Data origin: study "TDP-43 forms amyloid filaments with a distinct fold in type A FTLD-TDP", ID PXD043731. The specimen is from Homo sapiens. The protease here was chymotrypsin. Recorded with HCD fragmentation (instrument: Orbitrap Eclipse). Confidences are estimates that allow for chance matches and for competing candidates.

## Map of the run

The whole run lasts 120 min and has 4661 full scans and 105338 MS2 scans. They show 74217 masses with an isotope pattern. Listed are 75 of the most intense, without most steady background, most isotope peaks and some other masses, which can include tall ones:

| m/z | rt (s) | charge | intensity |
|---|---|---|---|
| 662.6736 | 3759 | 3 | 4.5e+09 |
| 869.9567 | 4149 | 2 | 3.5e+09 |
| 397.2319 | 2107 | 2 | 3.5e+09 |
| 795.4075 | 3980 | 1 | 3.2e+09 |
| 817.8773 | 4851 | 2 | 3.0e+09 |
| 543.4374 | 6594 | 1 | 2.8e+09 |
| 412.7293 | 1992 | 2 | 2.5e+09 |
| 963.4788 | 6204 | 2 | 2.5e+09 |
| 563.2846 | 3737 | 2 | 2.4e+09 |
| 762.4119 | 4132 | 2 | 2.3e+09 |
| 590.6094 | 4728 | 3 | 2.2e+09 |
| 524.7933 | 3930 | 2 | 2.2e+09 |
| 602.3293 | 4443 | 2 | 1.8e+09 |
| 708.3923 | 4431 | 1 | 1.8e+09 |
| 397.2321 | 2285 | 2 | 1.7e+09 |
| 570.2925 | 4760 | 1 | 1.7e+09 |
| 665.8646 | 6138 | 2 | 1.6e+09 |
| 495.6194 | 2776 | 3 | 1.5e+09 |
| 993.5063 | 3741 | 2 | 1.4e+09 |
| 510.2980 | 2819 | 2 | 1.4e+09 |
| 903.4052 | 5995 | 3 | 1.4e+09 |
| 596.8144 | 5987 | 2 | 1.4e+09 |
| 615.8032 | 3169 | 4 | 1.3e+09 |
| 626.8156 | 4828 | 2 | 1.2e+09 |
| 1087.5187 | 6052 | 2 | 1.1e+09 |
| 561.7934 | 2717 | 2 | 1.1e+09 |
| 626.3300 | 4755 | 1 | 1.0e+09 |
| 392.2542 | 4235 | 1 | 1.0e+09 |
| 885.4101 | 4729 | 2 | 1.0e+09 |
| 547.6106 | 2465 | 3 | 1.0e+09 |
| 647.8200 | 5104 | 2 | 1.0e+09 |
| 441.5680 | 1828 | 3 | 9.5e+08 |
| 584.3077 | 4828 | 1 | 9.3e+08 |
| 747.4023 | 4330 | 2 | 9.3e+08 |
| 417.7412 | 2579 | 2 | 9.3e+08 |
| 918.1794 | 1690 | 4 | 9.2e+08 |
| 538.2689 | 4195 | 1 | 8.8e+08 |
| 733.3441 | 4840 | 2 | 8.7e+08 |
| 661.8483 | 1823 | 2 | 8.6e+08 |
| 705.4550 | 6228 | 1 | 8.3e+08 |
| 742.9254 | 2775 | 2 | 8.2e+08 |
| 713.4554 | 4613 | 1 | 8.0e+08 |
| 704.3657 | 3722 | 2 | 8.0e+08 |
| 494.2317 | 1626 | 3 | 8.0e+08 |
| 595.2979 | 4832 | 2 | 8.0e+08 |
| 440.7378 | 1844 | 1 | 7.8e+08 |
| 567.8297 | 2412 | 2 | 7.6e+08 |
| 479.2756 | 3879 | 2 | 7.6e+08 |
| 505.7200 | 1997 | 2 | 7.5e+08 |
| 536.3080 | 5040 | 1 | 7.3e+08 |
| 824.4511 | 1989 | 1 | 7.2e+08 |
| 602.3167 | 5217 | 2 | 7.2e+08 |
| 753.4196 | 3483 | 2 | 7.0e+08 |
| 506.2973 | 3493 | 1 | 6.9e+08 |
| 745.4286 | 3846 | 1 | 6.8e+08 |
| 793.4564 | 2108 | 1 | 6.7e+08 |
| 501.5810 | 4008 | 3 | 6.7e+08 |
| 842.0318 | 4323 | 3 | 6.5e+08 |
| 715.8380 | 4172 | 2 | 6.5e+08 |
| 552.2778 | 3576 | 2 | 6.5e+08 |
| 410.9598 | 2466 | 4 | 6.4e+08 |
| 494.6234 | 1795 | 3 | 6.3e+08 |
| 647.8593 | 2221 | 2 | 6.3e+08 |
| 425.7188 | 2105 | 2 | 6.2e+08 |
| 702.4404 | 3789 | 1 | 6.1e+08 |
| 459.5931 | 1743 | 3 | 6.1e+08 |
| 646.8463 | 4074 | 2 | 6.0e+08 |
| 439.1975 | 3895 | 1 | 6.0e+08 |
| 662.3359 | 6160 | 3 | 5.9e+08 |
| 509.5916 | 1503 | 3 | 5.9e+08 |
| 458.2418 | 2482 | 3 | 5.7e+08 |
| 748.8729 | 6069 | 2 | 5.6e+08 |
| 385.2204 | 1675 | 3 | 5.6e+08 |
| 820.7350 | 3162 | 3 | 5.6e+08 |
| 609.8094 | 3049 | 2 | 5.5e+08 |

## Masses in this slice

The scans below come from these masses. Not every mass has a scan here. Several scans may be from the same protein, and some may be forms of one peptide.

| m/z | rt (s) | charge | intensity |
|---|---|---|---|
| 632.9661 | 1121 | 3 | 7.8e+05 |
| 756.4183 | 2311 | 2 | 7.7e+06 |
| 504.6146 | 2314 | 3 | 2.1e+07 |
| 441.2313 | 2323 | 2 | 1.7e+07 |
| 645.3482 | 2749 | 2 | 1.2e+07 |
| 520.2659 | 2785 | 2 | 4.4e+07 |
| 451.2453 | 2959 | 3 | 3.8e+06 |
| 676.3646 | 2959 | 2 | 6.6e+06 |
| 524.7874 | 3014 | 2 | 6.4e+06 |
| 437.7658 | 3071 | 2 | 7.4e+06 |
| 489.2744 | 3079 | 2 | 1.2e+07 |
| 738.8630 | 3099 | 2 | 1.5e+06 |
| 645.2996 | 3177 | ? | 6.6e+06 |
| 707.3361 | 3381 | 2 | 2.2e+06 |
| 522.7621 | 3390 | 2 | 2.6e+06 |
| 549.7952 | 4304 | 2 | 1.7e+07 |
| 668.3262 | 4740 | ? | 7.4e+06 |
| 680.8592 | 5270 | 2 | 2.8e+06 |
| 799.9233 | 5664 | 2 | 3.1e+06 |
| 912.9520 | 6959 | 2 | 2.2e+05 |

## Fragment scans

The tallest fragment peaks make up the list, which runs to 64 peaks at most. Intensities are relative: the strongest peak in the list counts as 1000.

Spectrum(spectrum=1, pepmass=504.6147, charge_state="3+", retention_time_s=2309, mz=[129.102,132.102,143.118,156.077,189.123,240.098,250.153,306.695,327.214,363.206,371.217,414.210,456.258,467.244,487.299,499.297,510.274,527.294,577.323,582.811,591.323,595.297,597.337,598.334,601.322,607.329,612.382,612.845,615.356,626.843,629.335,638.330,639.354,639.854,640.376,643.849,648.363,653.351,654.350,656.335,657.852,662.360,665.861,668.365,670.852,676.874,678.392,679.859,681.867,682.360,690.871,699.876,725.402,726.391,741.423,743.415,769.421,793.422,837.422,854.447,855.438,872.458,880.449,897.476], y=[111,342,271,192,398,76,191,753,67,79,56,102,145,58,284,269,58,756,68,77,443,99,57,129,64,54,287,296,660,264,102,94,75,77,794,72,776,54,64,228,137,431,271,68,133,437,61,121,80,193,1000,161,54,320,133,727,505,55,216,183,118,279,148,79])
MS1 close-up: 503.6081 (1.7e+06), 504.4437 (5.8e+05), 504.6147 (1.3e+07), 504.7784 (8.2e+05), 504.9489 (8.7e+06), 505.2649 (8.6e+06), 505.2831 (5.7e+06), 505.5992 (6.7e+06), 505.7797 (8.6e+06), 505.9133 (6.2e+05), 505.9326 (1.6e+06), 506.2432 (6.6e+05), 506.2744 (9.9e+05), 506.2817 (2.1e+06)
Marked peaks:
y_1+ 132.102
y_2+ 189.123
y_5+ 487.299
y_6+ 615.356
y_7+ 743.415
y_8+ 872.458
y_13++ 699.876
b_3+ 327.214
b_4+ 456.258
b_5+ 527.294
b_6+ 640.376
b_7+ 769.421
b_8+ 897.476
b_10++ 591.323
b_11++ 626.843
b_12++ 662.360
b_13++ 690.871
y_6-NH3+ 598.334
y_7-NH3+ 726.391
y_8-H2O+ 854.447
y_8-NH3+ 855.438
b_8-NH3+ 880.449
b_10-NH3++ 582.811
b_12-H2O++ 653.351
b_13-H2O++ 681.867
b_13-NH3++ 682.360
a_2+ 143.118
a_5+ 499.297
a_6+ 612.382
a_7+ 741.423
int(GREA) 414.210
Peptide call: LGREALEQQRAAGL
Confidence: 99%
Source protein: Sarcosine dehydrogenase, mitochondrial (SARDH, Q9UL12)

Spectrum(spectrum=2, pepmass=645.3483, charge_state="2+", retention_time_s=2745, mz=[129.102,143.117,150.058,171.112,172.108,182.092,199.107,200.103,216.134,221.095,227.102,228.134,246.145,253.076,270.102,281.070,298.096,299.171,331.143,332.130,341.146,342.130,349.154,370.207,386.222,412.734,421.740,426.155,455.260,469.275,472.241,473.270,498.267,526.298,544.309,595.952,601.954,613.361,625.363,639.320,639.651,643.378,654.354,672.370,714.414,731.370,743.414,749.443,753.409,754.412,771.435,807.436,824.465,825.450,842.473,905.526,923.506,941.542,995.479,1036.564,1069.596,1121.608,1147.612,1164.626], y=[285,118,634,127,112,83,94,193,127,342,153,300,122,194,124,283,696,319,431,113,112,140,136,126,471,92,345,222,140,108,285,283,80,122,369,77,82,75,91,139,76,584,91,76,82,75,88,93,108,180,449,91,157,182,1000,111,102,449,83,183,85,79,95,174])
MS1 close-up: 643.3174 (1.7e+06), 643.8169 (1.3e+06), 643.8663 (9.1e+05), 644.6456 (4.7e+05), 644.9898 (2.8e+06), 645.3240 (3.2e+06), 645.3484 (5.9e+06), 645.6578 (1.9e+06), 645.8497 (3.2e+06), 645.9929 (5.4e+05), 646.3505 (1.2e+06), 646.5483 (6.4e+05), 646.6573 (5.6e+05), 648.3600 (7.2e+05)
Marked peaks:
y_1+ 150.058
y_2+ 221.095
y_3+ 349.154
b_5+ 473.270
b_6+ 544.309
b_7+ 643.378
b_8+ 771.435
b_8++ 386.222
b_9+ 842.473
b_9++ 421.740
b_10+ 941.542
b_11+ 1069.596
y_3-H2O+ 331.143
y_3-NH3+ 332.130
b_5-H2O+ 455.260
b_6-H2O+ 526.298
b_7-H2O+ 625.363
b_8-NH3+ 754.412
b_9-H2O+ 824.465
b_9-NH3+ 825.450
b_9-H2O++ 412.734
int(VA-CO) 143.117
int(VA) 171.112
int(QA-CO) 172.108
int(QA) 200.103
int(SK) 216.134
int(VQ) 228.134
int(AVQ) 299.171
int(AVQA) 370.207
Peptide call: GTSKVAVQAVQAM
Confidence: 99%
Source protein: Guanylate kinase (GUK1, Q16774)

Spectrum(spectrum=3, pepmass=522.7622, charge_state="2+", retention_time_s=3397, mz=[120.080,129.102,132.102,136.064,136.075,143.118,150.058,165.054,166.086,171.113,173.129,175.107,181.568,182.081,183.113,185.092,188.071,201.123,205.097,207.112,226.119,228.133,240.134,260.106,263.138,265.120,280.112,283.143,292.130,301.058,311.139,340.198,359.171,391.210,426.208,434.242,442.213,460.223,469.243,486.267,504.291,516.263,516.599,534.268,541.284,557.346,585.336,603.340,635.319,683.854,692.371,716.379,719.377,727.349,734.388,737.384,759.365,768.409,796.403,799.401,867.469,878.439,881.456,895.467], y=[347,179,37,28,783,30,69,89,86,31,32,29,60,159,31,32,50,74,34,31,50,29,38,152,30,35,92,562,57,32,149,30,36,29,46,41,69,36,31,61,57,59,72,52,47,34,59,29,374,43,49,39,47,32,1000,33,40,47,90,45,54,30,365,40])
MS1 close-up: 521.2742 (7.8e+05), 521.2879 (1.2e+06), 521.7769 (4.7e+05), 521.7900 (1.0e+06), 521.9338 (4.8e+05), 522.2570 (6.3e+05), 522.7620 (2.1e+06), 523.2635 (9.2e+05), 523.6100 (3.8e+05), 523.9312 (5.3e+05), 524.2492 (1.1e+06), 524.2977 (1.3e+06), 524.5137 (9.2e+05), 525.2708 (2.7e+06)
Marked peaks:
y_1+ 150.058
y_4+ 534.268
y_5+ 635.319
y_6+ 734.388
y_7+ 881.456
b_2+ 311.139
b_6+ 796.403
b_7+ 895.467
y_4-H2O+ 516.263
y_6-H2O+ 716.379
b_7-NH3+ 878.439
a_2+ 283.143
a_6+ 768.409
a_7+ 867.469
int(VT-CO) 173.129
int(VT-H2O) 183.113
int(VT) 201.123
int(VTRE) 486.267
int(FVTR) 504.291
F immonium 120.080
Y immonium 136.075
Peptide call: YFVTREVM
Confidence: 99%
Source protein: Guanylate kinase (GUK1, Q16774)

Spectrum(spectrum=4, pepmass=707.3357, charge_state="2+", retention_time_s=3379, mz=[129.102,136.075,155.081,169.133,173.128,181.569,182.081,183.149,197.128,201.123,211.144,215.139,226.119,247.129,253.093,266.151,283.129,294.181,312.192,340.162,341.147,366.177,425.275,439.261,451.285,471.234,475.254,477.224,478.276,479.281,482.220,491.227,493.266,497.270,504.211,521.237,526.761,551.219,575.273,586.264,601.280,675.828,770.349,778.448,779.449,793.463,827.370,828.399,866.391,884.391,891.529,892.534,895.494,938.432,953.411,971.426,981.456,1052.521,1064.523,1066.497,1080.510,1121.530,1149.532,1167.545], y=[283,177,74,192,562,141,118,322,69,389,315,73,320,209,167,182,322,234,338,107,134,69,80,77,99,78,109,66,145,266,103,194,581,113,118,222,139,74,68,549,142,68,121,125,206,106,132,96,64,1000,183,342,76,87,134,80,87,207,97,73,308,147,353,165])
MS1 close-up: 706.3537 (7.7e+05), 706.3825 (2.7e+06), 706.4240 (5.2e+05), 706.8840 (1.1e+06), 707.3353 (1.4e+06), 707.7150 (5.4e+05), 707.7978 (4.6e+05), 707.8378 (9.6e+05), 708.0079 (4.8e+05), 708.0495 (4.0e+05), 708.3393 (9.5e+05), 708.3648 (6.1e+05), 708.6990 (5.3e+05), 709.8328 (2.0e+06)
Marked peaks:
y_2+ 247.129
y_9+ 828.399
b_4+ 471.234
b_5+ 586.264
b_7+ 770.349
b_8+ 827.370
b_9+ 884.391
b_10+ 981.456
b_10++ 491.227
b_11+ 1080.510
b_12+ 1167.545
b_9-H2O+ 866.391
b_10-H2O++ 482.220
b_12-H2O+ 1149.532
b_12-H2O++ 575.273
a_11+ 1052.521
int(IHD) 366.177
Y immonium 136.075
Peptide call: GYIHDPSGGPVSLD
Confidence: 99%
Source protein: Sarcosine dehydrogenase, mitochondrial (SARDH, Q9UL12)

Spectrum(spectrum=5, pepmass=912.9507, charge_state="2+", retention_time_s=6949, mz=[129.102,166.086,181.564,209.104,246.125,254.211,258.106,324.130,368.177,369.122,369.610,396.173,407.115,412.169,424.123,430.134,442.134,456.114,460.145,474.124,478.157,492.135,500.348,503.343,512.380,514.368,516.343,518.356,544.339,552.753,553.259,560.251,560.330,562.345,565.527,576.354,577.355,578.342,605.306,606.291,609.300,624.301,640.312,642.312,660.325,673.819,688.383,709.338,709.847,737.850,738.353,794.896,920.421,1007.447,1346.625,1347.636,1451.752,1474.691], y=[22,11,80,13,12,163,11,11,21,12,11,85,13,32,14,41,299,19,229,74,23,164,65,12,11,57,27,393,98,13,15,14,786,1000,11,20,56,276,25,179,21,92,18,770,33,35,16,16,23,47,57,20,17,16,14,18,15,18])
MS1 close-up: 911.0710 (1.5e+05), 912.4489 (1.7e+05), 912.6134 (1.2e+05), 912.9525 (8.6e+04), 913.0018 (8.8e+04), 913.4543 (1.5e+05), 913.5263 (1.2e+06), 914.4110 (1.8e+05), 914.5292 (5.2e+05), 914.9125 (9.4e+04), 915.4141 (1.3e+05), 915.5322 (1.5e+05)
Marked peaks:
y_1+ 166.086
b_2+ 209.104
b_3+ 324.130
b_8+ 920.421
b_9+ 1007.447
b_10++ 552.753
b_11++ 609.300
b_12+ 1346.625
b_12++ 673.819
b_13++ 709.338
b_14+ 1474.691
b_14++ 737.850
b_10++ isotope 553.259
b_14++ isotope 738.353
b_12+ isotope 1347.636
Peptide call: HADLRPDDSPLEAGLAF at M+1
Confidence: 90%
Source protein: Sarcosine dehydrogenase, mitochondrial (SARDH, Q9UL12)

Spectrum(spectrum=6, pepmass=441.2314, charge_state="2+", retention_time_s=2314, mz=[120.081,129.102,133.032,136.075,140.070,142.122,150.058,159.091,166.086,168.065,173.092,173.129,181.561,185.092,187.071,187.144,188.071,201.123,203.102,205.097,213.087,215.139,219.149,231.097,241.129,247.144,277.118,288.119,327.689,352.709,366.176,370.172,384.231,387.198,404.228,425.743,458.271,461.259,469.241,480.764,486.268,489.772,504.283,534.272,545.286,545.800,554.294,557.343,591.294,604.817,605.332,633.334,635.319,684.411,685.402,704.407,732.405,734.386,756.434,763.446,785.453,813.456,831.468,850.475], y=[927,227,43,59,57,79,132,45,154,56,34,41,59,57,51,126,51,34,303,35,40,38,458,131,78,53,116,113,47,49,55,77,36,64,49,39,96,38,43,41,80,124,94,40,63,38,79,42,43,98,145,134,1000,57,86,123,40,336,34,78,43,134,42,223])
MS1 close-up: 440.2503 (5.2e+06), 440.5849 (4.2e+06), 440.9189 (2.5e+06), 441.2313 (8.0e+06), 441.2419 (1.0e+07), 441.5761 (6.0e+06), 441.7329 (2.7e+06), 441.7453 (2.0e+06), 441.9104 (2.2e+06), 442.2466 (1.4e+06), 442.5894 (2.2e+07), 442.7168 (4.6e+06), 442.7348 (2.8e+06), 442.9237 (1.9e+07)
Compared with scan 3, the neutral mass is about 163.06 Da lighter. The peaks in common include scan 3's y_1+, y_4+, y_5+ and y_6+. Moved by the same mass: that scan's b_6+ to 633.334 (b_5+ here), b_7+ to 732.405 (b_6+ here).
Marked peaks:
y_1+ 150.058
y_4+ 534.272
y_5+ 635.319
y_6+ 734.386
b_2+ 247.144
b_5+ 633.334
b_6+ 732.405
a_2+ 219.149
a_6+ 704.407
int(VT-CO) 173.129
int(VT) 201.123
int(TRE) 387.198
int(VTRE) 486.268
F immonium 120.081
Peptide call: FVTREVM
Confidence: 99%
Source protein: Guanylate kinase (GUK1, Q16774)

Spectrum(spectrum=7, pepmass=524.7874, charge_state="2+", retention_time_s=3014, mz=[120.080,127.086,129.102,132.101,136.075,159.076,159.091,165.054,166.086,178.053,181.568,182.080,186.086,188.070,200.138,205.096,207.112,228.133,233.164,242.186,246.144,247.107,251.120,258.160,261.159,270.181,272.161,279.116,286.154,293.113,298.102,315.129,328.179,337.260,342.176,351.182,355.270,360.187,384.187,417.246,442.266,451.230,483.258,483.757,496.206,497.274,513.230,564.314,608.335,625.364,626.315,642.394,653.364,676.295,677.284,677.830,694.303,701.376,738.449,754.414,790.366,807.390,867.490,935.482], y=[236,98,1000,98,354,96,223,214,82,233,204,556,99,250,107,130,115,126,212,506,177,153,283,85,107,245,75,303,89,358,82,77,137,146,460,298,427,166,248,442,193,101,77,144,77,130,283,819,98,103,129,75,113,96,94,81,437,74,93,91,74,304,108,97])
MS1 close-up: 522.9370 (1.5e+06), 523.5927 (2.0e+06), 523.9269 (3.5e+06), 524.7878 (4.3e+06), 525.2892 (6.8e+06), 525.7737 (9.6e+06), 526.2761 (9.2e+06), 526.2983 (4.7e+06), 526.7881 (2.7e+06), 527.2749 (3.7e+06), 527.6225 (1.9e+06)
Marked peaks:
y_1+ 182.080
y_7+ 807.390
b_2+ 242.186
b_7+ 738.449
b_8+ 867.490
y_2-H2O+ 293.113
y_7-NH3+ 790.366
Y immonium 136.075
Peptide call: KLSPKSPEY
Confidence: 55%
Other contenders: VQNLLGELY [10%]
Different peptides fit this precursor.
Source protein: Lipase member K (LIPK, Q5VXJ0), if the peptide is right

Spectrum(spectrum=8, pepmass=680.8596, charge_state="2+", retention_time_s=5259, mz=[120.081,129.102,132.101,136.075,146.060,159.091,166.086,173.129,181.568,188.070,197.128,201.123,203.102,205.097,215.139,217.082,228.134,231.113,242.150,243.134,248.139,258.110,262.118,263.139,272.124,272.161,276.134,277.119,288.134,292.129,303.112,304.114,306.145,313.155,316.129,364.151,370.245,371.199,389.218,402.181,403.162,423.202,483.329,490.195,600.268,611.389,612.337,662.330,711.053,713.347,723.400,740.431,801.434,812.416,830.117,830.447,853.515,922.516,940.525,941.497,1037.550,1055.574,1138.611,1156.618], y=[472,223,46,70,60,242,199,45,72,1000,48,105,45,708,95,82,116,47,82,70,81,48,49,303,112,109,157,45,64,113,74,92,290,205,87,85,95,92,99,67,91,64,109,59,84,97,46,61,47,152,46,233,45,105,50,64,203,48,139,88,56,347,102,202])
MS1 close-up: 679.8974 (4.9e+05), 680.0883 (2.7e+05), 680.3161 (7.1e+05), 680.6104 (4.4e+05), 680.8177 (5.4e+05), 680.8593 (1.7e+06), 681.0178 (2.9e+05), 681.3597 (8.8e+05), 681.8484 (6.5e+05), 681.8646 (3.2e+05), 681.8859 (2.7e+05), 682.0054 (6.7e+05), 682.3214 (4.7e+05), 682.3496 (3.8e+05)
Marked peaks:
y_1+ 205.097
y_2+ 306.145
b_3+ 370.245
b_4+ 483.329
b_5+ 611.389
b_6+ 740.431
b_7+ 853.515
b_9+ 1055.574
b_10+ 1156.618
y_2-H2O+ 288.134
y_3-H2O+ 403.162
y_4-H2O+ 490.195
b_6-NH3+ 723.400
b_10-H2O+ 1138.611
int(SDT) 304.114
W immonium 159.091
Peptide call: KLQLQELSDTW
Confidence: 99%
Source protein: EVI5-like protein (EVI5L, Q96CN4)

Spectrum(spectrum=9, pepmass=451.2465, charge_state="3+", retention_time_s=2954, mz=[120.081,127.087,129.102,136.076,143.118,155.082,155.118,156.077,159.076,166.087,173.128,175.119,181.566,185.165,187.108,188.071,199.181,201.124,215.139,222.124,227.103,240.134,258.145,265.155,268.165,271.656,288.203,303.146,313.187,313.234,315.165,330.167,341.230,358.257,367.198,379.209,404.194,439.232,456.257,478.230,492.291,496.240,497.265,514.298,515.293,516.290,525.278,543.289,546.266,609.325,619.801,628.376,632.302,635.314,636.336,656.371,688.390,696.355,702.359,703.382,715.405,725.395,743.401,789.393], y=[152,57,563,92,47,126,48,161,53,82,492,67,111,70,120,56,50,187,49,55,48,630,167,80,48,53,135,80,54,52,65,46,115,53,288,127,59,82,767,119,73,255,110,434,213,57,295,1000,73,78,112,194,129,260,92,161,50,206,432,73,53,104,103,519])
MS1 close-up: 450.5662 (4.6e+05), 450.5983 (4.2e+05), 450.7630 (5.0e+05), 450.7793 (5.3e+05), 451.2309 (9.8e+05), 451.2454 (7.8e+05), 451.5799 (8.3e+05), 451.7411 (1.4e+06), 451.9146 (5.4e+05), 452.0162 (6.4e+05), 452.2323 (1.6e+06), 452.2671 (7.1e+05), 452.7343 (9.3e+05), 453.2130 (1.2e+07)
Marked peaks:
y_3+ 367.198
y_4+ 496.240
y_5+ 609.325
y_6+ 696.355
b_3+ 341.230
b_4+ 456.257
b_5+ 543.289
b_6+ 656.371
b_7+ 743.401
y_4-H2O+ 478.230
b_4-NH3+ 439.232
b_5-H2O+ 525.278
b_7-H2O+ 725.395
a_3+ 313.234
a_5+ 515.293
a_6+ 628.376
a_7+ 715.405
int(EKG) 315.165
int(SIE) 330.167
Y immonium 136.076
Peptide call: RAIDSLSIEKGY
Confidence: 99%
Source protein: Sarcosine dehydrogenase, mitochondrial (SARDH, Q9UL12)

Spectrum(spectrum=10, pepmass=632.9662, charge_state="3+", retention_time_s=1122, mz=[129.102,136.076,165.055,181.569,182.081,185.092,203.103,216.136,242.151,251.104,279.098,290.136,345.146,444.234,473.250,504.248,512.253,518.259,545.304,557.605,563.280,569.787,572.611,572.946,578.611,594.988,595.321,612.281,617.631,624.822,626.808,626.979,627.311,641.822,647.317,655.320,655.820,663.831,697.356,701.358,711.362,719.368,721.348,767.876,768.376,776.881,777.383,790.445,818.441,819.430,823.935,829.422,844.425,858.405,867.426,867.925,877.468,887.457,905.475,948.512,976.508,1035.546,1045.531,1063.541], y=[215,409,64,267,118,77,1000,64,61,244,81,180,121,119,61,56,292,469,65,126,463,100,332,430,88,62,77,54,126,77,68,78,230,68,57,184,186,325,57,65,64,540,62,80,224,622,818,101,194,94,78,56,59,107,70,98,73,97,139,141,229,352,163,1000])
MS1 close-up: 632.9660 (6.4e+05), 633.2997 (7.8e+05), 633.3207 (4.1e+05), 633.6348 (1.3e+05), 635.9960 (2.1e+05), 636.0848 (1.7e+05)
Marked peaks:
y_1+ 182.081
y_2+ 345.146
b_2+ 203.103
b_4+ 473.250
b_10++ 569.787
b_11++ 626.808
b_12++ 655.320
b_13++ 719.368
b_14++ 776.881
b_15++ 858.405
b_2-H2O+ 185.092
b_14-H2O++ 767.876
Y immonium 136.076
b_12++ isotope 655.820
b_14++ isotope 777.383
Peptide call: TTRNPRPGEENGKDYY
Confidence: 99%
Source protein: Guanylate kinase (GUK1, Q16774)

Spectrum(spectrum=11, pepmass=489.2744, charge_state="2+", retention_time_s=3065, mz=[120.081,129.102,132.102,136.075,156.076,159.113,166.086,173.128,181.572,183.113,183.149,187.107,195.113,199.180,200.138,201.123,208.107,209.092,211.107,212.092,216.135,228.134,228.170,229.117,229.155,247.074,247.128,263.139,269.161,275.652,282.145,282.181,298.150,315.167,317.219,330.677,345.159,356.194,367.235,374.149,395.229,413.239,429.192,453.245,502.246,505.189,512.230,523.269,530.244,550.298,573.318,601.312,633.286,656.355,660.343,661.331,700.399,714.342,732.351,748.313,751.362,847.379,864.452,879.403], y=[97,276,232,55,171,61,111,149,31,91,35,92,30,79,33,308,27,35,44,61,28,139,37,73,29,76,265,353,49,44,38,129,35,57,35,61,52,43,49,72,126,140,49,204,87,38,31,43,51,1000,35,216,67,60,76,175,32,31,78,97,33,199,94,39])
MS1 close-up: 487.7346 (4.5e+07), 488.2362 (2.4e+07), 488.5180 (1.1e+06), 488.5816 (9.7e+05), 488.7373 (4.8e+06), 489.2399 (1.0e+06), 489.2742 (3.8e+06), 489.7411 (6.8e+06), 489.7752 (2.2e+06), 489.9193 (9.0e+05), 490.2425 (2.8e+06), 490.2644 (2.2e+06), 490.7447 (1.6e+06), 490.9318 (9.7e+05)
Marked peaks:
y_1+ 156.076
y_2+ 269.161
y_3+ 356.194
y_4+ 453.245
y_5+ 550.298
y_5++ 275.652
y_8+ 864.452
b_2+ 201.123
y_6-H2O+ 660.343
y_6-NH3+ 661.331
y_6-H2O++ 330.677
b_2-H2O+ 183.113
b_3-H2O+ 282.181
a_2+ 173.128
int(PPS) 282.145
int(SVQ) 315.167
int(PPSL) 395.229
Peptide call: ISVQPPSLH
Confidence: 99%
Source protein: Guanylate kinase (GUK1, Q16774)

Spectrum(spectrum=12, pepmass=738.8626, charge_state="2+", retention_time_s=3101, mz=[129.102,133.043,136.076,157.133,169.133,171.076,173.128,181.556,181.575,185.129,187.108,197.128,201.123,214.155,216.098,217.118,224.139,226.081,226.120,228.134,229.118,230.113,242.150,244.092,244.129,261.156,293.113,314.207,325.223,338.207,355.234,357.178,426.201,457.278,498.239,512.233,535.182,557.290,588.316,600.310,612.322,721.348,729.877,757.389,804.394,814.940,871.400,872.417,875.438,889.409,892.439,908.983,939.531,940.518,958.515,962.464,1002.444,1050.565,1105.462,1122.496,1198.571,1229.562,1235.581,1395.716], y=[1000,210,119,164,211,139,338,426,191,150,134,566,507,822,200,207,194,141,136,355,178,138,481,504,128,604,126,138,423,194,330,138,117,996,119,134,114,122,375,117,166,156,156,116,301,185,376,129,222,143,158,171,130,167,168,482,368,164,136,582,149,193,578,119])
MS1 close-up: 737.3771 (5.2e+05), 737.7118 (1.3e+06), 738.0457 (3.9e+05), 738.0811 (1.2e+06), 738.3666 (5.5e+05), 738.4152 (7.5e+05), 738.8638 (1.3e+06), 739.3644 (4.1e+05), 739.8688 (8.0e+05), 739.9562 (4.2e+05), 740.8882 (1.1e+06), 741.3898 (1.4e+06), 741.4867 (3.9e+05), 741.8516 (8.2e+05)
Marked peaks:
y_2+ 261.156
y_4+ 457.278
y_5+ 588.316
y_7+ 804.394
y_8+ 875.438
y_9+ 962.464
y_10+ 1122.496
y_11+ 1235.581
b_2+ 242.150
b_3+ 355.234
b_8+ 889.409
y_2-NH3+ 244.129
y_10-NH3+ 1105.462
b_2-H2O+ 224.139
b_3-NH3+ 338.207
b_4-NH3+ 498.239
b_8-H2O+ 871.400
b_9-H2O+ 1002.444
b_11-H2O+ 1198.571
a_2+ 214.155
int(PV-CO) 169.133
int(PV) 197.128
int(PVK) 325.223
C(cam) immonium 133.043
Peptide call: QLLC[Carbamidomethyl]SATDMPVKN
Confidence: 99%
Source protein: EVI5-like protein (EVI5L, Q96CN4)

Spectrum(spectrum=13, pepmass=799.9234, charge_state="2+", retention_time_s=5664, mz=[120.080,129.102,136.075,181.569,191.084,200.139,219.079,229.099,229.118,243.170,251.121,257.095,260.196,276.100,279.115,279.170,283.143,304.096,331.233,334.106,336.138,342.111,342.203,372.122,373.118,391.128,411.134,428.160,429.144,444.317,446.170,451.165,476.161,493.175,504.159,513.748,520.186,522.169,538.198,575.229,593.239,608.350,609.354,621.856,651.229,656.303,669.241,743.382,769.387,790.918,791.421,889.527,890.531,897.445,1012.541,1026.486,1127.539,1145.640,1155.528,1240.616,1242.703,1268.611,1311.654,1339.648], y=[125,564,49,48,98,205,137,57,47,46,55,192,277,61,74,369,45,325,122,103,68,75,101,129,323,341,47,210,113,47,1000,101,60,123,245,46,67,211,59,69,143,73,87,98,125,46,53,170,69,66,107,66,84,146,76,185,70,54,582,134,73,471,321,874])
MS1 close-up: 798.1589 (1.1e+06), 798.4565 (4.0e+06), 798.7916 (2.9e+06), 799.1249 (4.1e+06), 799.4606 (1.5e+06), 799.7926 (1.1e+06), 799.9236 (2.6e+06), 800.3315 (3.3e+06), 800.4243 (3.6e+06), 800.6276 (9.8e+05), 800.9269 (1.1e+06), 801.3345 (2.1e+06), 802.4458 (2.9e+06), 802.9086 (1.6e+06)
Marked peaks: no assignments
Peptide call: unknown

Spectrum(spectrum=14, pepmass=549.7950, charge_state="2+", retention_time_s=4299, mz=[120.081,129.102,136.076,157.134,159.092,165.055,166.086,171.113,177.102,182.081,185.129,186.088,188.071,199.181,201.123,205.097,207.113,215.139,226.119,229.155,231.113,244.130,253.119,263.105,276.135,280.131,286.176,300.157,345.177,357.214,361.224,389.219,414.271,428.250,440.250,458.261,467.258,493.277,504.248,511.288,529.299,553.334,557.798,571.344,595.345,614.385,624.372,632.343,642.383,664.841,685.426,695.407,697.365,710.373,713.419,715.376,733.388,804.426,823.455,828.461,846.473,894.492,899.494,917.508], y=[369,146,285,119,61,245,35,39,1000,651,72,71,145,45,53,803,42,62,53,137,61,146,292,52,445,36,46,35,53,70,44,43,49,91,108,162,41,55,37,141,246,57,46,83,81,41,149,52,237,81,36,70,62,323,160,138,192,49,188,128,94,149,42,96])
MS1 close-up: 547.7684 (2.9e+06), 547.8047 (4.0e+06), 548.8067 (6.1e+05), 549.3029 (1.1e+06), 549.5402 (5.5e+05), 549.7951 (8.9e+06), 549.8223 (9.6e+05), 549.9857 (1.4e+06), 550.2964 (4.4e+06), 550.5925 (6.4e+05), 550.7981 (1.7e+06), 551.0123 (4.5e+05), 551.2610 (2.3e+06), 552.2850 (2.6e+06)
Marked peaks:
y_1+ 182.081
y_2+ 253.119
y_5+ 595.345
y_6+ 710.373
y_7+ 823.455
y_8+ 894.492
b_2+ 205.097
b_3+ 276.135
b_4+ 389.219
b_5+ 504.248
b_6+ 632.343
b_7+ 733.388
b_8+ 846.473
b_9+ 917.508
b_7-H2O+ 715.376
b_8-H2O+ 828.461
b_9-H2O+ 899.494
a_2+ 177.102
a_4+ 361.224
int(AI-CO) 157.134
int(AI) 185.129
int(TI) 215.139
int(DK) 244.130
int(TIA) 286.176
int(AID) 300.157
int(DKT) 345.177
int(IDK) 357.214
int(KTIA) 414.271
int(AIDK) 428.250
int(IDKT) 458.261
F immonium 120.081
Y immonium 136.076
Peptide call: GFAIDKTIAY
Confidence: 99%
Source protein: Sarcosine dehydrogenase, mitochondrial (SARDH, Q9UL12)

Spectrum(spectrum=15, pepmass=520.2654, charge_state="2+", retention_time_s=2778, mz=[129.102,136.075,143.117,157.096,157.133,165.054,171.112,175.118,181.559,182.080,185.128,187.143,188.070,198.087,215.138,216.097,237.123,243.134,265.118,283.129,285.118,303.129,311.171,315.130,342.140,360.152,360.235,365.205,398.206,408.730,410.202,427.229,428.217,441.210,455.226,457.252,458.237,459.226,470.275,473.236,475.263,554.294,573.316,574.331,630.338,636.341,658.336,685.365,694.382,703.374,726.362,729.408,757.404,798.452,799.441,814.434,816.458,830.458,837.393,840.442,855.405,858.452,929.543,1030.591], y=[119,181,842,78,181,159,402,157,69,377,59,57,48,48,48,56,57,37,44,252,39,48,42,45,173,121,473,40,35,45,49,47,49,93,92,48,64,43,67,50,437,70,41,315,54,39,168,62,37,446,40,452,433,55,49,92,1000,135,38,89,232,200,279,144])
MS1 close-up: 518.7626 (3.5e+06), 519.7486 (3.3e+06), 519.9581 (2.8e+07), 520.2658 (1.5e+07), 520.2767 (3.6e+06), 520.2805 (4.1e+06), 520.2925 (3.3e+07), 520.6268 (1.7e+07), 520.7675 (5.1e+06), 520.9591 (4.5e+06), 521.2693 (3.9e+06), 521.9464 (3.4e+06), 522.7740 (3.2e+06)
Marked peaks:
y_1+ 182.080
y_2+ 283.129
y_6+ 726.362
y_7+ 855.405
b_2+ 185.128
b_4+ 470.275
b_6+ 658.336
b_7+ 757.404
b_8+ 858.452
y_2-H2O+ 265.118
y_7-H2O+ 837.393
b_8-H2O+ 840.442
a_2+ 157.133
a_6+ 630.338
a_7+ 729.408
a_8+ 830.458
Y immonium 136.075
Peptide call: ALERMGVTY
Confidence: 99%
Source protein: Sarcosine dehydrogenase, mitochondrial (SARDH, Q9UL12)

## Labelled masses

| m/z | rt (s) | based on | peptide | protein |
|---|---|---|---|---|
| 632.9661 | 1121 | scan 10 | TTRNPRPGEENGKDYY | GUK1 |
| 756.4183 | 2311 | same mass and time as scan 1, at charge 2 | LGREALEQQRAAGL | SARDH |
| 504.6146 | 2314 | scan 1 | LGREALEQQRAAGL | SARDH |
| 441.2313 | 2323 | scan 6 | FVTREVM | GUK1 |
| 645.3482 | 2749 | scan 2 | GTSKVAVQAVQAM | GUK1 |
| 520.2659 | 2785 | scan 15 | ALERMGVTY | SARDH |
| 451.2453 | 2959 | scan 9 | RAIDSLSIEKGY | SARDH |
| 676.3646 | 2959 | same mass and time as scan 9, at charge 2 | RAIDSLSIEKGY | SARDH |
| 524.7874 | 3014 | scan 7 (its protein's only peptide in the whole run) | KLSPKSPEY (uncertain) | LIPK, if the peptide is right (rests on one peptide) |
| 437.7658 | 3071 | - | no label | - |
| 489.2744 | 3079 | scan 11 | ISVQPPSLH | GUK1 |
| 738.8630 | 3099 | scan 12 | QLLC[Carbamidomethyl]SATDMPVKN | EVI5L |
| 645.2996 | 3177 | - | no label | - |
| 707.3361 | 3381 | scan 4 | GYIHDPSGGPVSLD | SARDH |
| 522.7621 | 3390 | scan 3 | YFVTREVM | GUK1 |
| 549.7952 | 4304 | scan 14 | GFAIDKTIAY | SARDH |
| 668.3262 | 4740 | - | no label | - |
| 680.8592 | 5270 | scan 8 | KLQLQELSDTW | EVI5L |
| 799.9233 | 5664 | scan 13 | no label | - |
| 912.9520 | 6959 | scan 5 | HADLRPDDSPLEAGLAF at M+1 | SARDH |

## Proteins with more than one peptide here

- Scans 1, 4, 5, 9, 14 and 15: 6 peptides of Sarcosine dehydrogenase, mitochondrial (SARDH, Q9UL12). These scans cover residues 766-777, 781-797, 808-821, 858-881 and 889-897 of its 918 residues.
- Scans 2, 3, 6, 10 and 11: 5 peptides of Guanylate kinase (GUK1, Q16774). These scans cover residues 39-61, 82-94 and 120-128 of its 197 residues.
- Scans 8 and 12: 2 peptides of EVI5-like protein (EVI5L, Q96CN4). These scans cover residues 126-138 and 526-536 of its 794 residues.